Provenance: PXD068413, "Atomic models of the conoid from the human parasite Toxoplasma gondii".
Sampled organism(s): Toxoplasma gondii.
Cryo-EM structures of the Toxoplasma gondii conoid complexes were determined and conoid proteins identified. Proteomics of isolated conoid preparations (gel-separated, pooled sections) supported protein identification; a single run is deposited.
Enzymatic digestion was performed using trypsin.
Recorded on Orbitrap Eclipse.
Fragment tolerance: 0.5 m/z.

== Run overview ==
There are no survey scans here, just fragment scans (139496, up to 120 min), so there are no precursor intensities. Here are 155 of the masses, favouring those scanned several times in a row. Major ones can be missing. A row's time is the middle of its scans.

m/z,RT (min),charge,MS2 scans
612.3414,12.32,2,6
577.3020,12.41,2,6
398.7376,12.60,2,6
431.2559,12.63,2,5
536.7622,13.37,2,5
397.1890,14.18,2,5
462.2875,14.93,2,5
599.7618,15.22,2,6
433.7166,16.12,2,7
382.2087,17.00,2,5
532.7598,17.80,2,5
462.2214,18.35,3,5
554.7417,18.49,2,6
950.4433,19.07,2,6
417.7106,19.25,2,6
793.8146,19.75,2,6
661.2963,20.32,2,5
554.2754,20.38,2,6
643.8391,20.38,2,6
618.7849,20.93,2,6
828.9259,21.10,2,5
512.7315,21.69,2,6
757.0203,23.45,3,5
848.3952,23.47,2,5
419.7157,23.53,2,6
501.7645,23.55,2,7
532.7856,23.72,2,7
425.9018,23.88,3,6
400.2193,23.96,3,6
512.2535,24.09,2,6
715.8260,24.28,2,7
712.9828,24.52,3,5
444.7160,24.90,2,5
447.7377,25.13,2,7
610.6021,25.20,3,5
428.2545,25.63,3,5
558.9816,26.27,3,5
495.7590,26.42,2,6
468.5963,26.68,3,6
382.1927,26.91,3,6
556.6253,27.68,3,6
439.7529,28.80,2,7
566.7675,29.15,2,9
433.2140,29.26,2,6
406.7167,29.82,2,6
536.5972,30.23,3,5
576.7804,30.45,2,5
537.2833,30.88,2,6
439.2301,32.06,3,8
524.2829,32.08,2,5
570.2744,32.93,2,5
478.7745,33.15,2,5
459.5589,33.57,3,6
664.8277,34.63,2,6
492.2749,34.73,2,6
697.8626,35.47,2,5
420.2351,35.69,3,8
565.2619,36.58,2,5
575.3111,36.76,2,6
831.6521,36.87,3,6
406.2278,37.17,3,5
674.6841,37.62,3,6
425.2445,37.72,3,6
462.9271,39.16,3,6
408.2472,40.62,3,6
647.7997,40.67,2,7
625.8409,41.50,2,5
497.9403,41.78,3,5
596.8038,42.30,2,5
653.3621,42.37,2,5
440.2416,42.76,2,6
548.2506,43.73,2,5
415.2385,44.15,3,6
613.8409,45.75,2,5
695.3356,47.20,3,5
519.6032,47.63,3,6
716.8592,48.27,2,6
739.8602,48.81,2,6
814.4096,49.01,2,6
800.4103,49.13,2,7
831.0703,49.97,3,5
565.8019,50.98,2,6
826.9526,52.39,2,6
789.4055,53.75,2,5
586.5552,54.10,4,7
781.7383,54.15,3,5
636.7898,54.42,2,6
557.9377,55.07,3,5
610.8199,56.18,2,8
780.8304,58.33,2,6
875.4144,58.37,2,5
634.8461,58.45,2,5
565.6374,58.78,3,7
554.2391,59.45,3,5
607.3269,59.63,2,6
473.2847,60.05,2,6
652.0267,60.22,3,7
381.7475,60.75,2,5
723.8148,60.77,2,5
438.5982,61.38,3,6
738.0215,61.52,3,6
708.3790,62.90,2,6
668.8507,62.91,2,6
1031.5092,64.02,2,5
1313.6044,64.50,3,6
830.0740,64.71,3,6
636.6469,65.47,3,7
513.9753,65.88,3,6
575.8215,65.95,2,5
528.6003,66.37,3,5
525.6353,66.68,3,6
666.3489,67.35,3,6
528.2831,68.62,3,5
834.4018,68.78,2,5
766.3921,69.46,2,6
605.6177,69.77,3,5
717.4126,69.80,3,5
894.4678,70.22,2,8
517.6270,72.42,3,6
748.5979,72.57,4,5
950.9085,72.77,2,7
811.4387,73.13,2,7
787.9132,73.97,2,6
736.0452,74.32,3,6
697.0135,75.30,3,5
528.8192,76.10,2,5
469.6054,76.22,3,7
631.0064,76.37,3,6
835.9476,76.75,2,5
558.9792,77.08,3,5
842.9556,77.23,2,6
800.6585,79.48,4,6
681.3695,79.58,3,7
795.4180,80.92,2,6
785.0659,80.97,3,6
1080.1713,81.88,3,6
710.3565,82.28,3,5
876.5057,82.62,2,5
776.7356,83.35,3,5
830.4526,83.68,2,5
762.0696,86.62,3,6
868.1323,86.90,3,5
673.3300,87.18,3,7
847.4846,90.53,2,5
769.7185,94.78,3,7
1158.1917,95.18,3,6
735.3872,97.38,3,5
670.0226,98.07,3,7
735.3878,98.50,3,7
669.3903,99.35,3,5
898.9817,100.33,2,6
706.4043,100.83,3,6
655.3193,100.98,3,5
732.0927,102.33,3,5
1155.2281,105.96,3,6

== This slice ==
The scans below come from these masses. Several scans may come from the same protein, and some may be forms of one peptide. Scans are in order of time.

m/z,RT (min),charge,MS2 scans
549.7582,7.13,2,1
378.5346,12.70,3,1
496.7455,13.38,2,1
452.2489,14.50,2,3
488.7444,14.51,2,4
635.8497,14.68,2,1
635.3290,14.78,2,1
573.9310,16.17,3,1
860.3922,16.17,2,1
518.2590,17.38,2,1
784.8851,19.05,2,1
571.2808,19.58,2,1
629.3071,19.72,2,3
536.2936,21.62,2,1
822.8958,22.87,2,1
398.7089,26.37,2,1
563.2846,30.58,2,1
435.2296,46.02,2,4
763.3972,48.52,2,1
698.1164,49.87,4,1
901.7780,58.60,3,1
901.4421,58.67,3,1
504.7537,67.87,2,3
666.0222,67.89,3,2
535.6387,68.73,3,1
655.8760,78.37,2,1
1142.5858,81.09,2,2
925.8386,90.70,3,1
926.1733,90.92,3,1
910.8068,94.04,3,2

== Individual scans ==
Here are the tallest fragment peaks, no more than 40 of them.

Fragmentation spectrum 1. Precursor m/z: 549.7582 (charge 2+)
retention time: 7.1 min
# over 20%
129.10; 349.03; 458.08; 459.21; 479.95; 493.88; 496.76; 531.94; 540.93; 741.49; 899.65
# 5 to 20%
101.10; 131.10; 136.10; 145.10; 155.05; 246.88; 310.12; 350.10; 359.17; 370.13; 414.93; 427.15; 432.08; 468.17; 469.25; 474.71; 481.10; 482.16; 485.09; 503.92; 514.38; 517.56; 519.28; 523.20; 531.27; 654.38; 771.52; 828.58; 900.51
ID: QAASSADSAYK (prob. 0.99)
Source protein: Cytochrome b5 family heme/steroid binding domain-containing protein (TGRH88_066330, A0A7J6JWB0)
Identified fragments: y2 310.12, y4 468.17, y6 654.38, y7 741.49, y8 828.58, y8++ 414.93, y9 899.65, y1-H2O 129.10, b5-H2O 427.15, b9-H2O 771.52, a1 101.10, precursor-H2O++ 540.93, immonium Y 136.10, y9 isotope 900.51

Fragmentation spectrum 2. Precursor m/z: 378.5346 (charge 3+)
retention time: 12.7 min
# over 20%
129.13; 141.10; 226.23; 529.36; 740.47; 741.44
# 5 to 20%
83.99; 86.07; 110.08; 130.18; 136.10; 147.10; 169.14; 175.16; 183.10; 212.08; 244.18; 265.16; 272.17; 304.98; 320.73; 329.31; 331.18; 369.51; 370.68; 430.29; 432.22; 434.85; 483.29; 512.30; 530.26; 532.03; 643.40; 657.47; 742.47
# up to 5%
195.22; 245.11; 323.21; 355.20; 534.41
ID: APPKPNPC(+57.02)PR (prob. 0.99)
Source protein: Cytochrome b5 family heme/steroid binding domain-containing protein (TGRH88_066330, A0A7J6JWB0)
Identified fragments: y1 175.16, y2 272.17, y3 432.22, y4 529.36, y4++ 265.16, y5 643.40, y6 740.47, y6++ 370.68, y7++ 434.85, y8++ 483.29, y9++ 532.03, b2 169.14, y4-NH3 512.30, a2 141.10, y4 isotope 530.26, y6 isotope 741.44

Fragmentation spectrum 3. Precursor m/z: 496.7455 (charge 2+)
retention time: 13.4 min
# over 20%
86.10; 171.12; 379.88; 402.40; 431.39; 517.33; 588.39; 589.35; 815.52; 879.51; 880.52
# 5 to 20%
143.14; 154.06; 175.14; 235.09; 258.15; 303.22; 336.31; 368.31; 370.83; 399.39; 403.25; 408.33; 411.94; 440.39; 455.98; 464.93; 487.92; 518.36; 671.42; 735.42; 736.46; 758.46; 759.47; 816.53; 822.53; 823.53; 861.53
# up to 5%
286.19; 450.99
ID: IGSM(+15.99)ADVQR (prob. 0.99)
Source protein: Mago nashi family protein 2, putative (TGME49_267420, S8EYX3)
Identified fragments: y1 175.14, y2 303.22, y3 402.40, y4 517.33, y5 588.39, y6 735.42, y6++ 368.31, y7 822.53, y7++ 411.94, y8 879.51, y8++ 440.39, b2 171.12, b3 258.15, y2-NH3 286.19, y8-H2O 861.53, y8-H2O++ 431.39, b2-NH3 154.06, a2 143.14, precursor-H2O++ 487.92, y3 isotope 403.25, y4 isotope 518.36, y5 isotope 589.35, y6 isotope 736.46, y7 isotope 823.53, y8 isotope 880.52

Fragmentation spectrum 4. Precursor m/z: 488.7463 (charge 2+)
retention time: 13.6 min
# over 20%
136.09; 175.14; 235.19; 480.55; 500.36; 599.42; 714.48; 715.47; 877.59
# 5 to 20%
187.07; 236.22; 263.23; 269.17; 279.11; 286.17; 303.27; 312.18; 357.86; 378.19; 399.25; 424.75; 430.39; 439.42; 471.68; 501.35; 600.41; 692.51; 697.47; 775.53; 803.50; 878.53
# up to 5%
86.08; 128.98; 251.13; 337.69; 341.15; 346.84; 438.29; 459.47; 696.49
ID: VYDVTSHR (prob. 0.99)
Source protein: Cytochrome b5 family heme/steroid binding domain-containing protein (TGRH88_066330, A0A7J6JWB0)
Identified fragments: y1 175.14, y2 312.18, y3 399.25, y4 500.36, y5 599.42, y6 714.48, y6++ 357.86, y7 877.59, y7++ 439.42, b2 263.23, b3 378.19, y6-H2O 696.49, y6-NH3 697.47, y7-H2O++ 430.39, a2 235.19, immonium Y 136.09, y4 isotope 501.35, y5 isotope 600.41, y6 isotope 715.47, y7 isotope 878.53

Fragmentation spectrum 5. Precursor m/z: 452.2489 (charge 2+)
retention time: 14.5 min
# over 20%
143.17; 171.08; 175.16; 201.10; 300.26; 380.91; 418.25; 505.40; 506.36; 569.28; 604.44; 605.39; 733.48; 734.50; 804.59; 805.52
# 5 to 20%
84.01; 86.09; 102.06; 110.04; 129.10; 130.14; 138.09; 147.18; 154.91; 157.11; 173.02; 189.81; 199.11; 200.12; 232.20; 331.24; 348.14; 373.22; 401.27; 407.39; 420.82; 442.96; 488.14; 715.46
ID: VAEVSSGVR (prob. 0.99)
Source protein: Cytochrome b5 family heme/steroid binding domain-containing protein (TGRH88_066330, A0A7J6JWB0)
Identified fragments: y1 175.16, y3 331.24, y4 418.25, y5 505.40, y6 604.44, y7 733.48, y8 804.59, b2 171.08, b3 300.26, y1-H2O 157.11, y4-NH3 401.27, y7-H2O 715.46, a2 143.17, y5 isotope 506.36, y6 isotope 605.39, y7 isotope 734.50, y8 isotope 805.52

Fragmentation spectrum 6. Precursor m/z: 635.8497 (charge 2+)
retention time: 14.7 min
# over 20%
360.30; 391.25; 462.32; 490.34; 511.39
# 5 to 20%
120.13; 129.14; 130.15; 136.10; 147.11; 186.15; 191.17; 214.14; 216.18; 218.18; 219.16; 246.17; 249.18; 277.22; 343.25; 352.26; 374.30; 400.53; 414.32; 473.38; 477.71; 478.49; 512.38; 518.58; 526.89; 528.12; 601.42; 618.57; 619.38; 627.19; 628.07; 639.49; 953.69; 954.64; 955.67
ID: AFNGNQKPPVAK (prob. 0.99)
Source protein: Cytochrome b5 family heme/steroid binding domain-containing protein (TGRH88_066330, A0A7J6JWB0)
Identified fragments: y1 147.11, y2 218.18, y4 414.32, y5 511.39, y6 639.49, y10++ 526.89, b9 954.64, y1-H2O 129.14, a2 191.17, precursor-H2O++ 627.19, immonium F 120.13, y5 isotope 512.38, b9 isotope 955.67

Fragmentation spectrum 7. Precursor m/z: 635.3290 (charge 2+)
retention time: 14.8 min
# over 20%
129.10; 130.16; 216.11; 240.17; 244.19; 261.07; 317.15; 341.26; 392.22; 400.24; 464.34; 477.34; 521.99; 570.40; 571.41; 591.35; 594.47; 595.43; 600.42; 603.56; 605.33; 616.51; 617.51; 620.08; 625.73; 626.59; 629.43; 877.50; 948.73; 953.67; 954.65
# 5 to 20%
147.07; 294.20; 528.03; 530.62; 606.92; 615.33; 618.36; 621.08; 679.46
ID: KEAYVSQAVM(+15.99)K (prob. 0.99)
Source protein: Mago nashi family protein 2, putative (TGME49_267420, S8EYX3)
Identified fragments: y1 147.07, y2 294.20, y4 464.34, y6 679.46, y10++ 571.41, b5 591.35, b8 877.50, y1-H2O 129.10, b2-H2O 240.17, precursor-H2O++ 626.59

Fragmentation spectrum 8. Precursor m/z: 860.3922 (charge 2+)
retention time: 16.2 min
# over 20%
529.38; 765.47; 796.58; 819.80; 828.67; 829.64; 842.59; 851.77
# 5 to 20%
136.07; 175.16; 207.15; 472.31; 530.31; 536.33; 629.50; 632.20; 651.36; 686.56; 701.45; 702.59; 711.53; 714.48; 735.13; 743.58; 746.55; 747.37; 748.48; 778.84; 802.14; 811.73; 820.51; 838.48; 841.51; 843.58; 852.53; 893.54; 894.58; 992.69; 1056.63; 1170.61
ID: YANNSNYKNDTM(+15.99)IR (prob. 0.99)
Source protein: Mago nashi family protein 2, putative (TGME49_267420, S8EYX3)
Identified fragments: y1 175.16, y4 536.33, y5 651.36, y6 765.47, y7 893.54, y8 1056.63, y9 1170.61, y10++ 629.50, y11++ 686.56, y12++ 743.58, y13++ 778.84, a2 207.15, precursor-H2O++ 851.77, y7 isotope 894.58

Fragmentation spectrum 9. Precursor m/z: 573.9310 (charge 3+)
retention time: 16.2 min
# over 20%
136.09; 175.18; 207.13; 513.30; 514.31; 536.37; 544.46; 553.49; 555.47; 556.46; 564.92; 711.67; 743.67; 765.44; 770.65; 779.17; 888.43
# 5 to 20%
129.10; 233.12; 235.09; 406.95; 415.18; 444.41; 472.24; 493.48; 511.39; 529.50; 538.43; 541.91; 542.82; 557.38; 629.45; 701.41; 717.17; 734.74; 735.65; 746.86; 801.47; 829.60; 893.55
The same neutral mass as scan 8, at another charge and at about the same time. The peaks in common include scan 8's y1, y4, y6, y7, y10++, y12++ and y13++.
ID: YANNSNYKNDTM(+15.99)IR (prob. 0.99)
Source protein: Mago nashi family protein 2, putative (TGME49_267420, S8EYX3)
Identified fragments: y1 175.18, y4 536.37, y6 765.44, y7 893.55, y10++ 629.45, y12++ 743.67, y13++ 779.17, b2 235.09, b12++ 717.17, a2 207.13, immonium Y 136.09

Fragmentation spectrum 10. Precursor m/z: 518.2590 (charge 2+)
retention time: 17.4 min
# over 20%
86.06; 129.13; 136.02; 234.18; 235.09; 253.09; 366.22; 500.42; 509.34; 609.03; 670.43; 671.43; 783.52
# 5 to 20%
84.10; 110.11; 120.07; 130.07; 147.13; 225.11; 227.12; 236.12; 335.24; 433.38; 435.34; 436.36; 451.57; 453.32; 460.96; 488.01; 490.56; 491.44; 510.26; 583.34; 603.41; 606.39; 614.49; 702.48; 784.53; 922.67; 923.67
ID: DHISFTTSK (prob. 0.99)
Source protein: Mago nashi family protein 2, putative (TGME49_267420, S8EYX3)
Identified fragments: y1 147.13, y2 234.18, y3 335.24, y5 583.34, y6 670.43, y7 783.52, y8++ 460.96, b2 253.09, b3 366.22, b4 453.32, b4++ 227.12, y1-H2O 129.13, a2 225.11, precursor-H2O++ 509.34, immonium L/I 86.06, immonium H 110.11, immonium F 120.07, y6 isotope 671.43, y7 isotope 784.53

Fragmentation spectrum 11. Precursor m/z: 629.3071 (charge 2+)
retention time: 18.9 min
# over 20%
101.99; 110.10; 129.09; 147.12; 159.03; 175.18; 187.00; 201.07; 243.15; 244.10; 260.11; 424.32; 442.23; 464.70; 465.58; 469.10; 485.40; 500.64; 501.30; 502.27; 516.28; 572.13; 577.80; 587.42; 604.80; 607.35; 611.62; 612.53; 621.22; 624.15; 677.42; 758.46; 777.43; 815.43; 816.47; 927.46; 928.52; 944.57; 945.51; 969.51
ID: EALEGEGAPAASR (prob. 0.99)
Source protein: RNA recognition motif-containing protein (TGME49_294710, A0A125YVJ3)
Identified fragments: y1 175.18, y5 501.30, y8 758.46, y9 815.43, y10 944.57, b2 201.07, y10-NH3 927.46, a1 101.99, y5 isotope 502.27, y9 isotope 816.47, y10 isotope 945.51

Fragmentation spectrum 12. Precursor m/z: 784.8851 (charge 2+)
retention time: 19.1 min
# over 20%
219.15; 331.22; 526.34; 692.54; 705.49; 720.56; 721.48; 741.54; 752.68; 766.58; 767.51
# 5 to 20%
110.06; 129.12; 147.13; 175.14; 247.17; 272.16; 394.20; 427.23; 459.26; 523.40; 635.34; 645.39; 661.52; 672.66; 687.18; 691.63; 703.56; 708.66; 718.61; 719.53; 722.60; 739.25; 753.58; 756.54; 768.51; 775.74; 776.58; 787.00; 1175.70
ID: M(+15.99)VFSEGEKNTVPSK (prob. 0.90)
Source protein: Cytochrome b5 family heme/steroid binding domain-containing protein (TGRH88_066330, A0A7J6JWB0)
Identified fragments: y1 147.13, y3 331.22, y6 645.39, y11 1175.70, b2 247.17, b3 394.20, y1-H2O 129.12, a2 219.15, precursor-H2O++ 775.74

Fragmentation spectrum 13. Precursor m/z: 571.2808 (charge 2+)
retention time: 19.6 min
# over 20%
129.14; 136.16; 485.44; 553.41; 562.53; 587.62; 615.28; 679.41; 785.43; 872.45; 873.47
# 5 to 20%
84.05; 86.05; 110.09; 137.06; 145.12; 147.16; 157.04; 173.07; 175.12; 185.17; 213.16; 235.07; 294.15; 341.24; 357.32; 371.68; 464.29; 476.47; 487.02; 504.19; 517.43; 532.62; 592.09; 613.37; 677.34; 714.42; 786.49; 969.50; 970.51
Compared with scan 7, this peptide measures about 128.10 Da lighter. Shared peaks include scan 7's y1, y2, y4 and y6.
ID: EAYVSQAVM(+15.99)K (prob. 0.99)
Source protein: Mago nashi family protein 2, putative (TGME49_267420, S8EYX3)
Identified fragments: y1 147.16, y2 294.15, y4 464.29, y6 679.41, y1-H2O 129.14, a2 173.07, precursor-H2O++ 562.53, immonium Y 136.16

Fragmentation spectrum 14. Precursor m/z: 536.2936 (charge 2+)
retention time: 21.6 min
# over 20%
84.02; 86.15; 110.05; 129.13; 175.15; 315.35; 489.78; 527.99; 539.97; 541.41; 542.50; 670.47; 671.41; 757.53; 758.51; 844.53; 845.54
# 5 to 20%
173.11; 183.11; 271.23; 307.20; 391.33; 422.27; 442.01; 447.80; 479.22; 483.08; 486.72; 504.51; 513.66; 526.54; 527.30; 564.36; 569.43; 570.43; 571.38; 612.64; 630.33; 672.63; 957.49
ID: AGVSSEPVAVR (prob. 0.99)
Source protein: Rhoptry kinase family protein ROP20 (ROP20, A0A125YSX4)
Identified fragments: y1 175.15, y5 541.41, y5++ 271.23, y6 670.47, y7 757.53, y8 844.53, b2 129.13, b4 315.35, y5 isotope 542.50, y7 isotope 758.51, y8 isotope 845.54

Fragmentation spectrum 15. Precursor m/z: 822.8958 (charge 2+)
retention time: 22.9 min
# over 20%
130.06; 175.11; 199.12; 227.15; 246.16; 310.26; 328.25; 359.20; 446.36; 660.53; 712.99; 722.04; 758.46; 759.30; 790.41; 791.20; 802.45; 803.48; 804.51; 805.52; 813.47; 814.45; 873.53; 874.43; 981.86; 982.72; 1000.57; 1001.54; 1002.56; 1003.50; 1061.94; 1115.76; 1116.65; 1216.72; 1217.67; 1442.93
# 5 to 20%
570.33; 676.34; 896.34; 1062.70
ID: TTPETLEANNQAEAR (prob. 0.99)
Source protein: tRNA ligases class II (D, K and N) domain-containing protein (TGME49_220350, S8GGZ1)
Identified fragments: y2 246.16, y4 446.36, y7 802.45, y8 873.53, y9 1002.56, y10 1115.76, y11 1216.72, y13 1442.93, y13++ 722.04, y1 or a2 175.11, y7 isotope 803.48, y8 isotope 874.43, y9 isotope 1003.50, y11 isotope 1217.67

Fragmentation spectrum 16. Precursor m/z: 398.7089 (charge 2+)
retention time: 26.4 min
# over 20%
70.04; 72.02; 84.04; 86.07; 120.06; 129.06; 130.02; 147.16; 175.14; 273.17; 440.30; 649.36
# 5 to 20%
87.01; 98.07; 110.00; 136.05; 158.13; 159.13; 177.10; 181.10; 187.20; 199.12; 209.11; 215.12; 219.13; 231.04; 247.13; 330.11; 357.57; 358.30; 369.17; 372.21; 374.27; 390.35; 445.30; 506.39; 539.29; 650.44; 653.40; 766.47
ID: no peptide assigned

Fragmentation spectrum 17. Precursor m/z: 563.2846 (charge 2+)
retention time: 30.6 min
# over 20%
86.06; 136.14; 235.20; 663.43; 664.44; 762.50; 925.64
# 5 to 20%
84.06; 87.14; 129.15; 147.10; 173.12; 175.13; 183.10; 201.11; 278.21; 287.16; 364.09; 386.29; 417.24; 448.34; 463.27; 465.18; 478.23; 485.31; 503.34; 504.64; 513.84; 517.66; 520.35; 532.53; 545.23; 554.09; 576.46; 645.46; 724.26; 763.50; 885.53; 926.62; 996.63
Against scan 13, the neutral mass is about 15.99 Da lighter. Shared peaks include scan 13's y1. Moved by the same mass: that scan's y2 to 278.21, y4 to 448.34, y6 to 663.43.
ID: EAYVSQAVMK (prob. 0.99)
Source protein: Mago nashi family protein 2, putative (TGME49_267420, S8EYX3)
Identified fragments: y1 147.10, y2 278.21, y4 448.34, y5 576.46, y6 663.43, y7 762.50, y8 925.64, y9 996.63, b2 201.11, b3 364.09, b4 463.27, y1-H2O 129.15, b2-H2O 183.10, a2 173.12, immonium Y 136.14, y6 isotope 664.44, y7 isotope 763.50, y8 isotope 926.62

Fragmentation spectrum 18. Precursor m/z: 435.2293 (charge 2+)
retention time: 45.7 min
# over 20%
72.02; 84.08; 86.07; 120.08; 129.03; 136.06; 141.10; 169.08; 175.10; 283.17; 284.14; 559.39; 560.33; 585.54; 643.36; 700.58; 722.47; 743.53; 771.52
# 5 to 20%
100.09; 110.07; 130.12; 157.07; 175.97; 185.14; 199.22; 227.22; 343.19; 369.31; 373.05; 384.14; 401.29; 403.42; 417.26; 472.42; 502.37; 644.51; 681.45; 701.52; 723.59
ID: unidentified

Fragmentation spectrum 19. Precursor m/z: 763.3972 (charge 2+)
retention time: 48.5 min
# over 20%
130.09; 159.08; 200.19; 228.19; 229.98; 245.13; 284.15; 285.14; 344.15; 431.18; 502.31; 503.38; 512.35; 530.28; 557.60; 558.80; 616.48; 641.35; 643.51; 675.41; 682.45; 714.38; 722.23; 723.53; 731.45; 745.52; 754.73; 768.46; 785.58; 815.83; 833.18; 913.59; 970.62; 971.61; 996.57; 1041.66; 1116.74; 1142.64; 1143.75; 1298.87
ID: NLGVTAGPEALPSGDK (prob. 0.99)
Source protein: RNA recognition motif-containing protein (TGME49_294710, A0A125YVJ3)
Identified fragments: y5 503.38, y6 616.48, y9 913.59, y10 970.62, y11 1041.66, y12 1142.64, y14 1298.87, b2 228.19, b3 285.14, y2-NH3 245.13, y11-H2O++ 512.35, a2 200.19, precursor-H2O++ 754.73, y10 isotope 971.61, y12 isotope 1143.75

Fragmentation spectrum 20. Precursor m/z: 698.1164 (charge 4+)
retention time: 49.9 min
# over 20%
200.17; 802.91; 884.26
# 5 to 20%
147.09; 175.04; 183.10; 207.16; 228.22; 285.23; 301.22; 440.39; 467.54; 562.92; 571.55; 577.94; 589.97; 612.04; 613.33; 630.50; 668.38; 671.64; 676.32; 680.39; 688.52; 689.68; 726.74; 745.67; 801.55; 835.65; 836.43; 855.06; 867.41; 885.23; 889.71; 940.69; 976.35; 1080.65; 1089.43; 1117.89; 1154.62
ID: NLGVTAGPEALPSGDKKPTGPAAEN(+0.98)GLAR (prob. 0.55)
Source protein: RNA recognition motif-containing protein (TGME49_294710, A0A125YVJ3), if the peptide is right
Identified fragments: y1 175.04, y12 1154.62, y12++ 577.94, y17++ 835.65, y18++ 884.26, y18+++ 589.97, y19++ 940.69, y20++ 976.35, y22++ 1089.43, y22+++ 726.74, y23++ 1117.89, y25+++ 802.91, y27+++ 855.06, b2 228.22, b3 285.23, b7 613.33, b18++ 867.41, a2 200.17, b16-H2O++ or y23+++ 745.67

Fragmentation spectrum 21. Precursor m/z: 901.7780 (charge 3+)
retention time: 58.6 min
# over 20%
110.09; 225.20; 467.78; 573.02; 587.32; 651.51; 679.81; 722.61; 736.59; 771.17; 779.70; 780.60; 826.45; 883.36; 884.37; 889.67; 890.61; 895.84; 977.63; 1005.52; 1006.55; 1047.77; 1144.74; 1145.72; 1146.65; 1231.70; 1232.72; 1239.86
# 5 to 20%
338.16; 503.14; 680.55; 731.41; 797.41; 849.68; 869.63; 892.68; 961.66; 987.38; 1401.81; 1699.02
ID: HSLADSADHAPAQGLSPSASALSGDLAR isolated at M+1 (prob. 0.90)
Source protein: tRNA ligases class II (D, K and N) domain-containing protein (TGME49_220350, S8GGZ1)
Identified fragments: y7 731.41, y9 889.67, y11 1047.77, y12 1144.74, y12++ 573.02, y13 1231.70, y15 1401.81, y18++ 849.68, y26++ 1239.86, b2 225.20, b3 338.16, b8 797.41, b9++ 467.78, b10 1005.52, b10++ 503.14, b12++ 587.32, b13++ 651.51, b14++ 679.81, b15++ 736.59, b16++ 779.70, b16-H2O++ 771.17, b21-H2O++ or a10 977.63, precursor-H2O+++ 895.84, immonium H 110.09, y9 isotope 890.61, b10 isotope 1006.55, y12 isotope 1145.72, y13 isotope 1232.72

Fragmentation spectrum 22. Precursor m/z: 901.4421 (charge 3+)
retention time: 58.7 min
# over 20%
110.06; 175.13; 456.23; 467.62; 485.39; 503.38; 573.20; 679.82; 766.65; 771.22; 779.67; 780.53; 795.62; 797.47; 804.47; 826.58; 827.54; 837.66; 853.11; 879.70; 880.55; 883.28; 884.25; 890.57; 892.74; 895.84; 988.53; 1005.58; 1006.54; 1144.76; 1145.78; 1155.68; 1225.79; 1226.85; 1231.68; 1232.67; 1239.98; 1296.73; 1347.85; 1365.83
ID: HSLADSADHAPAQGLSPSASALSGDLAR (prob. 0.90)
Source protein: tRNA ligases class II (D, K and N) domain-containing protein (TGME49_220350, S8GGZ1)
Identified fragments: y1 175.13, y12 1144.76, y13 1231.68, y26++ 1239.98, b8 797.47, b10 1005.58, b10++ 503.38, b14++ 679.82, precursor-H2O+++ 895.84, immonium H 110.06, y12 isotope 1145.78, y13 isotope 1232.67

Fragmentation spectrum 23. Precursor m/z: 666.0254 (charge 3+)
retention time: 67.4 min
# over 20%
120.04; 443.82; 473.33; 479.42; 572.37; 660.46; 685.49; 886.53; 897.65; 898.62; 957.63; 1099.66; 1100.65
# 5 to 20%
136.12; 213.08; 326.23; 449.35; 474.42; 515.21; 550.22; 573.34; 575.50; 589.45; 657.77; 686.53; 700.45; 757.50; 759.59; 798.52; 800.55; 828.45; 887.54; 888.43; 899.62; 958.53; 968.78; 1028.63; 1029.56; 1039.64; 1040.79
ID: FRDLPAGEAAAPDLVAVAGR (prob. 0.99)
Source protein: tRNA ligases class II (D, K and N) domain-containing protein (TGME49_220350, S8GGZ1)
Identified fragments: y5 473.33, y6 572.37, y7 685.49, y8 800.55, y9 897.65, y9++ 449.35, y10 968.78, y11 1039.64, b6 700.45, b7 757.50, b8 886.53, b8++ 443.82, b9 957.63, b9++ 479.42, b10 1028.63, b11 1099.66, b11++ 550.22, b10++ or b4-NH3 515.21, precursor-H2O+++ 660.46, b8 isotope 887.54, y9 isotope 898.62, b9 isotope 958.53, b10 isotope 1029.56, y11 isotope 1040.79, b11 isotope 1100.65

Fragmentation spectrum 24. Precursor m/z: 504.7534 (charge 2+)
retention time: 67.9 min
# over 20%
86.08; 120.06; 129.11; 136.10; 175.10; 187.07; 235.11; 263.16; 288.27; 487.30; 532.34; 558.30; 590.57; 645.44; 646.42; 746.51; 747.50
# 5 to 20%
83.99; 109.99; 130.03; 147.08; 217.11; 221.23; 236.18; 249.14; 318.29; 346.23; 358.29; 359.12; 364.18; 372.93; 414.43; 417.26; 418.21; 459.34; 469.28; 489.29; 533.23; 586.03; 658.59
ID: DFTLDELR (prob. 0.99)
Source protein: Cytochrome b5 family heme/steroid binding domain-containing protein (TGRH88_066330, A0A7J6JWB0)
Identified fragments: y1 175.10, y2 288.27, y3 417.26, y4 532.34, y5 645.44, y6 746.51, b2 263.16, b3 364.18, b3-H2O 346.23, b4-H2O 459.34, a2 235.11, immonium L/I 86.08, immonium F 120.06, y4 isotope 533.23, y6 isotope 747.50

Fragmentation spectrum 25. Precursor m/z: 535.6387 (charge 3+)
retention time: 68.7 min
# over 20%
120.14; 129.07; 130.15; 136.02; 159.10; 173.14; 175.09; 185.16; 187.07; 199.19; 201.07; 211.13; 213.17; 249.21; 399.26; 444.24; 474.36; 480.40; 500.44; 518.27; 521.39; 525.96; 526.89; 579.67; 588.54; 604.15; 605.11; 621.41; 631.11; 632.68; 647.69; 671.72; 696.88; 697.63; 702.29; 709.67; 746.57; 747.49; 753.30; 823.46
ID: LVVSGVSDKVFEIGR (prob. 0.99)
Source protein: tRNA ligases class II (D, K and N) domain-containing protein (TGME49_220350, S8GGZ1)
Identified fragments: y1 175.09, y3++ 173.14, y4 474.36, y5 621.41, y9++ 525.96, y11++ 604.15, y12++ 647.69, y13++ 696.88, y14++ 746.57, b2 213.17, b4 399.26, b12++ 631.11, a2 185.16, immonium F 120.14

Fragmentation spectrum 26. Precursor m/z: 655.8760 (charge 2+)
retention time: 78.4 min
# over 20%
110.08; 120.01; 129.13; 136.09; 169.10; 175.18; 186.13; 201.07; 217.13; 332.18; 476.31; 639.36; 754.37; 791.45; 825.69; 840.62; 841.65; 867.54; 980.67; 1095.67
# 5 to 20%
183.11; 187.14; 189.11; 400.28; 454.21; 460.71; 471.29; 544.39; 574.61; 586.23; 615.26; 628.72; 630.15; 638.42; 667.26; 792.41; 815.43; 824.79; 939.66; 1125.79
ID: GQADVPLTALLGR (prob. 0.90)
Source protein: Zinc carboxypeptidase, putative (TGME49_253170, S8FDR8)
Identified fragments: y1 175.18, y8 840.62, y9 939.66, y11 1125.79, b2 186.13, b5 471.29, b2-NH3 169.10, b5-NH3 454.21, y8 isotope 841.65

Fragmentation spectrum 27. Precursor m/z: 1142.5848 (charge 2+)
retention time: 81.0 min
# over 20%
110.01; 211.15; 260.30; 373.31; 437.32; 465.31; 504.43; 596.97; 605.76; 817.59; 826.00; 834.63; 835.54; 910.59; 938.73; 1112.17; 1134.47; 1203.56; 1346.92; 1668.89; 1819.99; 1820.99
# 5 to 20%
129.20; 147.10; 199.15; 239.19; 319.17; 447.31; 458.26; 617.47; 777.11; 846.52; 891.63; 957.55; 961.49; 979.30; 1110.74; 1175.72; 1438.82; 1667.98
ID: not identified

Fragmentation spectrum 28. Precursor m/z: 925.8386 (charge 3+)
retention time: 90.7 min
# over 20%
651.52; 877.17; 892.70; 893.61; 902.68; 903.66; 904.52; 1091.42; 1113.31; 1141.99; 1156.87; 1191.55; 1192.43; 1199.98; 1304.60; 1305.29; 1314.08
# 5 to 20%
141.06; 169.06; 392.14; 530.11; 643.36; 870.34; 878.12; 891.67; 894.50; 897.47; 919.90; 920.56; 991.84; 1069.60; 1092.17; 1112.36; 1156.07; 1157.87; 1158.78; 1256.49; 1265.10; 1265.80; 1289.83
ID: APPLDTGAAVLSATDVLQGGELRPASLR (prob. 0.60)
Source protein: tRNA ligases class II (D, K and N) domain-containing protein (TGME49_220350, S8GGZ1), if the peptide is right
Identified fragments: y19++ 991.84, y22++ 1091.42, y23++ 1141.99, y26++ 1304.60, b2 169.06, b14 1265.80, b24-H2O++ 1156.87, b25-H2O++ 1192.43, a2 141.06, precursor-H2O+++ 919.90

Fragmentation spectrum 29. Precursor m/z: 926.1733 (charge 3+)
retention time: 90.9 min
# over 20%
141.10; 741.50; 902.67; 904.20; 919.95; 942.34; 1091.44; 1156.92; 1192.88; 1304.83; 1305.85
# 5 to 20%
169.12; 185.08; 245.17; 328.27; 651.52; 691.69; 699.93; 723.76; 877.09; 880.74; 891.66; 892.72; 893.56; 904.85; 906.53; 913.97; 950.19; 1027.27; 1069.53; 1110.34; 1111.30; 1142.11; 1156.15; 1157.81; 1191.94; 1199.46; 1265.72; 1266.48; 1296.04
ID: APPLDTGAAVLSATDVLQGGELRPASLR isolated at M+1 (prob. 0.85)
Source protein: tRNA ligases class II (D, K and N) domain-containing protein (TGME49_220350, S8GGZ1)
Identified fragments: y18++ 942.34, y20++ 1027.27, y22++ 1091.44, y23++ 1142.11, y24++ 1199.46, b2 169.12, b10 893.56, b14 1265.72, b19-H2O++ 880.74, b24-H2O++ 1156.92, a2 141.10, precursor-H2O+++ 919.95

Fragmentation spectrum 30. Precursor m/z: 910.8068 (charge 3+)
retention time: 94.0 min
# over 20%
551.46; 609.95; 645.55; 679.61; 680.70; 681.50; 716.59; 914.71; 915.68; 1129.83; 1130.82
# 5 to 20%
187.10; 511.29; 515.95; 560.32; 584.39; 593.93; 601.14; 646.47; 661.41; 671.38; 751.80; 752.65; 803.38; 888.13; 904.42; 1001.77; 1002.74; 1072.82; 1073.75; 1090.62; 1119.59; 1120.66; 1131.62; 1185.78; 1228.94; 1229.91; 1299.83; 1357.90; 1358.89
ID: TPEAM(+15.99)DAASASAVAAAAVGASPPIYIALK (prob. 0.90)
Source protein: Cytochrome b5 family heme/steroid binding domain-containing protein (TGRH88_066330, A0A7J6JWB0)
Identified fragments: y8 914.71, y9 1001.77, y10 1072.82, y11 1129.83, y12 1228.94, y13 1299.83, b6 661.41, b8 803.38, b12 1119.59, b13++ 609.95, b14++ 645.55, b16++ 716.59, b17++ 751.80, y8 isotope 915.68, y9 isotope 1002.74, y10 isotope 1073.75, b12 isotope 1120.66, y11 isotope 1130.82, y12 isotope 1229.91

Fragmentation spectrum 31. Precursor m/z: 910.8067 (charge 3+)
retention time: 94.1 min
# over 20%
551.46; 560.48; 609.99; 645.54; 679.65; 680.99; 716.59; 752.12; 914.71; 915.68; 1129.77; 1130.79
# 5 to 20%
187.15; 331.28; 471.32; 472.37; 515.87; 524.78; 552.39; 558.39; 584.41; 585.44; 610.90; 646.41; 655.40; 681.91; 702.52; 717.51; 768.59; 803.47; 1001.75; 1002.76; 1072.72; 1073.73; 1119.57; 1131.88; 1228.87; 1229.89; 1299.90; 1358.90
The same precursor as scan 30 and at about the same time. Shared peaks include that scan's b16++, b17++, y8, y9, y10, y11, y12 and y13.
ID: TPEAM(+15.99)DAASASAVAAAAVGASPPIYIALK (prob. 0.90)
Source protein: Cytochrome b5 family heme/steroid binding domain-containing protein (TGRH88_066330, A0A7J6JWB0)
Identified fragments: y3 331.28, y8 914.71, y9 1001.75, y10 1072.72, y11 1129.77, y12 1228.87, y13 1299.90, b8 803.47, b11++ 524.78, b12 1119.57, b12++ 560.48, b13++ 609.99, b14++ 645.54, b15++ 680.99, b16++ 716.59, b17++ 752.12, y6-H2O 702.52, y8 isotope 915.68, y9 isotope 1002.76, y10 isotope 1073.73, y11 isotope 1130.79, y12 isotope 1229.89

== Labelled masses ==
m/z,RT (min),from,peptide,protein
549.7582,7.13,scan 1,QAASSADSAYK,Cytochrome b5 family heme/steroid binding domain-containing protein (A0A7J6JWB0)
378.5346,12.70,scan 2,APPKPNPC(+57.02)PR,Cytochrome b5 family heme/steroid binding domain-containing protein (A0A7J6JWB0)
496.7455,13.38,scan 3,IGSM(+15.99)ADVQR,"Mago nashi family protein 2, putative (S8EYX3)"
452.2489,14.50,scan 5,VAEVSSGVR,Cytochrome b5 family heme/steroid binding domain-containing protein (A0A7J6JWB0)
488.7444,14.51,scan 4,VYDVTSHR,Cytochrome b5 family heme/steroid binding domain-containing protein (A0A7J6JWB0)
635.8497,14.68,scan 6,AFNGNQKPPVAK,Cytochrome b5 family heme/steroid binding domain-containing protein (A0A7J6JWB0)
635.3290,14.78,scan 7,KEAYVSQAVM(+15.99)K,"Mago nashi family protein 2, putative (S8EYX3)"
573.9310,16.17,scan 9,YANNSNYKNDTM(+15.99)IR,"Mago nashi family protein 2, putative (S8EYX3)"
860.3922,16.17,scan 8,YANNSNYKNDTM(+15.99)IR,"Mago nashi family protein 2, putative (S8EYX3)"
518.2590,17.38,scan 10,DHISFTTSK,"Mago nashi family protein 2, putative (S8EYX3)"
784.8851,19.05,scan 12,M(+15.99)VFSEGEKNTVPSK,Cytochrome b5 family heme/steroid binding domain-containing protein (A0A7J6JWB0)
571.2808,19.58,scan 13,EAYVSQAVM(+15.99)K,"Mago nashi family protein 2, putative (S8EYX3)"
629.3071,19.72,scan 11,EALEGEGAPAASR,RNA recognition motif-containing protein (A0A125YVJ3)
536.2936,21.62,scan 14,AGVSSEPVAVR,ROP20
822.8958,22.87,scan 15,TTPETLEANNQAEAR,"tRNA ligases class II (D, K and N) domain-containing protein (S8GGZ1)"
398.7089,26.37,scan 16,unknown,-
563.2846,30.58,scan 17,EAYVSQAVMK,"Mago nashi family protein 2, putative (S8EYX3)"
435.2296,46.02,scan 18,unknown,-
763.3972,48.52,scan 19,NLGVTAGPEALPSGDK,RNA recognition motif-containing protein (A0A125YVJ3)
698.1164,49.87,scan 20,NLGVTAGPEALPSGDKKPTGPAAEN(+0.98)GLAR (uncertain),"RNA recognition motif-containing protein (A0A125YVJ3), if the peptide is right"
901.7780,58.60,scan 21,HSLADSADHAPAQGLSPSASALSGDLAR isolated at M+1,"tRNA ligases class II (D, K and N) domain-containing protein (S8GGZ1)"
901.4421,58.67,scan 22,HSLADSADHAPAQGLSPSASALSGDLAR,"tRNA ligases class II (D, K and N) domain-containing protein (S8GGZ1)"
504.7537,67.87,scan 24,DFTLDELR,Cytochrome b5 family heme/steroid binding domain-containing protein (A0A7J6JWB0)
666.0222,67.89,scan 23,FRDLPAGEAAAPDLVAVAGR,"tRNA ligases class II (D, K and N) domain-containing protein (S8GGZ1)"
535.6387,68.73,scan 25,LVVSGVSDKVFEIGR,"tRNA ligases class II (D, K and N) domain-containing protein (S8GGZ1)"
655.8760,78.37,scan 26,GQADVPLTALLGR,"Zinc carboxypeptidase, putative (S8FDR8)"
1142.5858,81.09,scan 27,unknown,-
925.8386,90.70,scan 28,APPLDTGAAVLSATDVLQGGELRPASLR (uncertain),"tRNA ligases class II (D, K and N) domain-containing protein (S8GGZ1), if the peptide is right"
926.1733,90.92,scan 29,APPLDTGAAVLSATDVLQGGELRPASLR isolated at M+1,"tRNA ligases class II (D, K and N) domain-containing protein (S8GGZ1)"
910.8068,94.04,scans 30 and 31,TPEAM(+15.99)DAASASAVAAAAVGASPPIYIALK,Cytochrome b5 family heme/steroid binding domain-containing protein (A0A7J6JWB0)

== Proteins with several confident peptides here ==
- Scans 1, 2, 4, 5, 6, 12, 24, 30 and 31: 8 peptides of Cytochrome b5 family heme/steroid binding domain-containing protein (TGRH88_066330, A0A7J6JWB0). These scans cover residues 52-92, 98-135, 138-145 and 172-185 of its 240 residues.
- Scans 3, 7, 8, 9, 10, 13 and 17: 5 peptides of Mago nashi family protein 2, putative (TGME49_267420, S8EYX3). These scans cover residues 90-114 and 151-168 of its 202 residues.
- Scans 11 and 19: 2 peptides of RNA recognition motif-containing protein (TGME49_294710, A0A125YVJ3). These scans cover residues 611-626 and 1083-1095 of its 1151 residues. Scan 20 may belong here too.
- Scans 15, 21, 22, 23, 25 and 29: 5 peptides of tRNA ligases class II (D, K and N) domain-containing protein (TGME49_220350, S8GGZ1). These scans cover residues 372-391, 429-456, 560-587, 770-784 and 1096-1110 of its 1170 residues. Scan 28 may belong here too.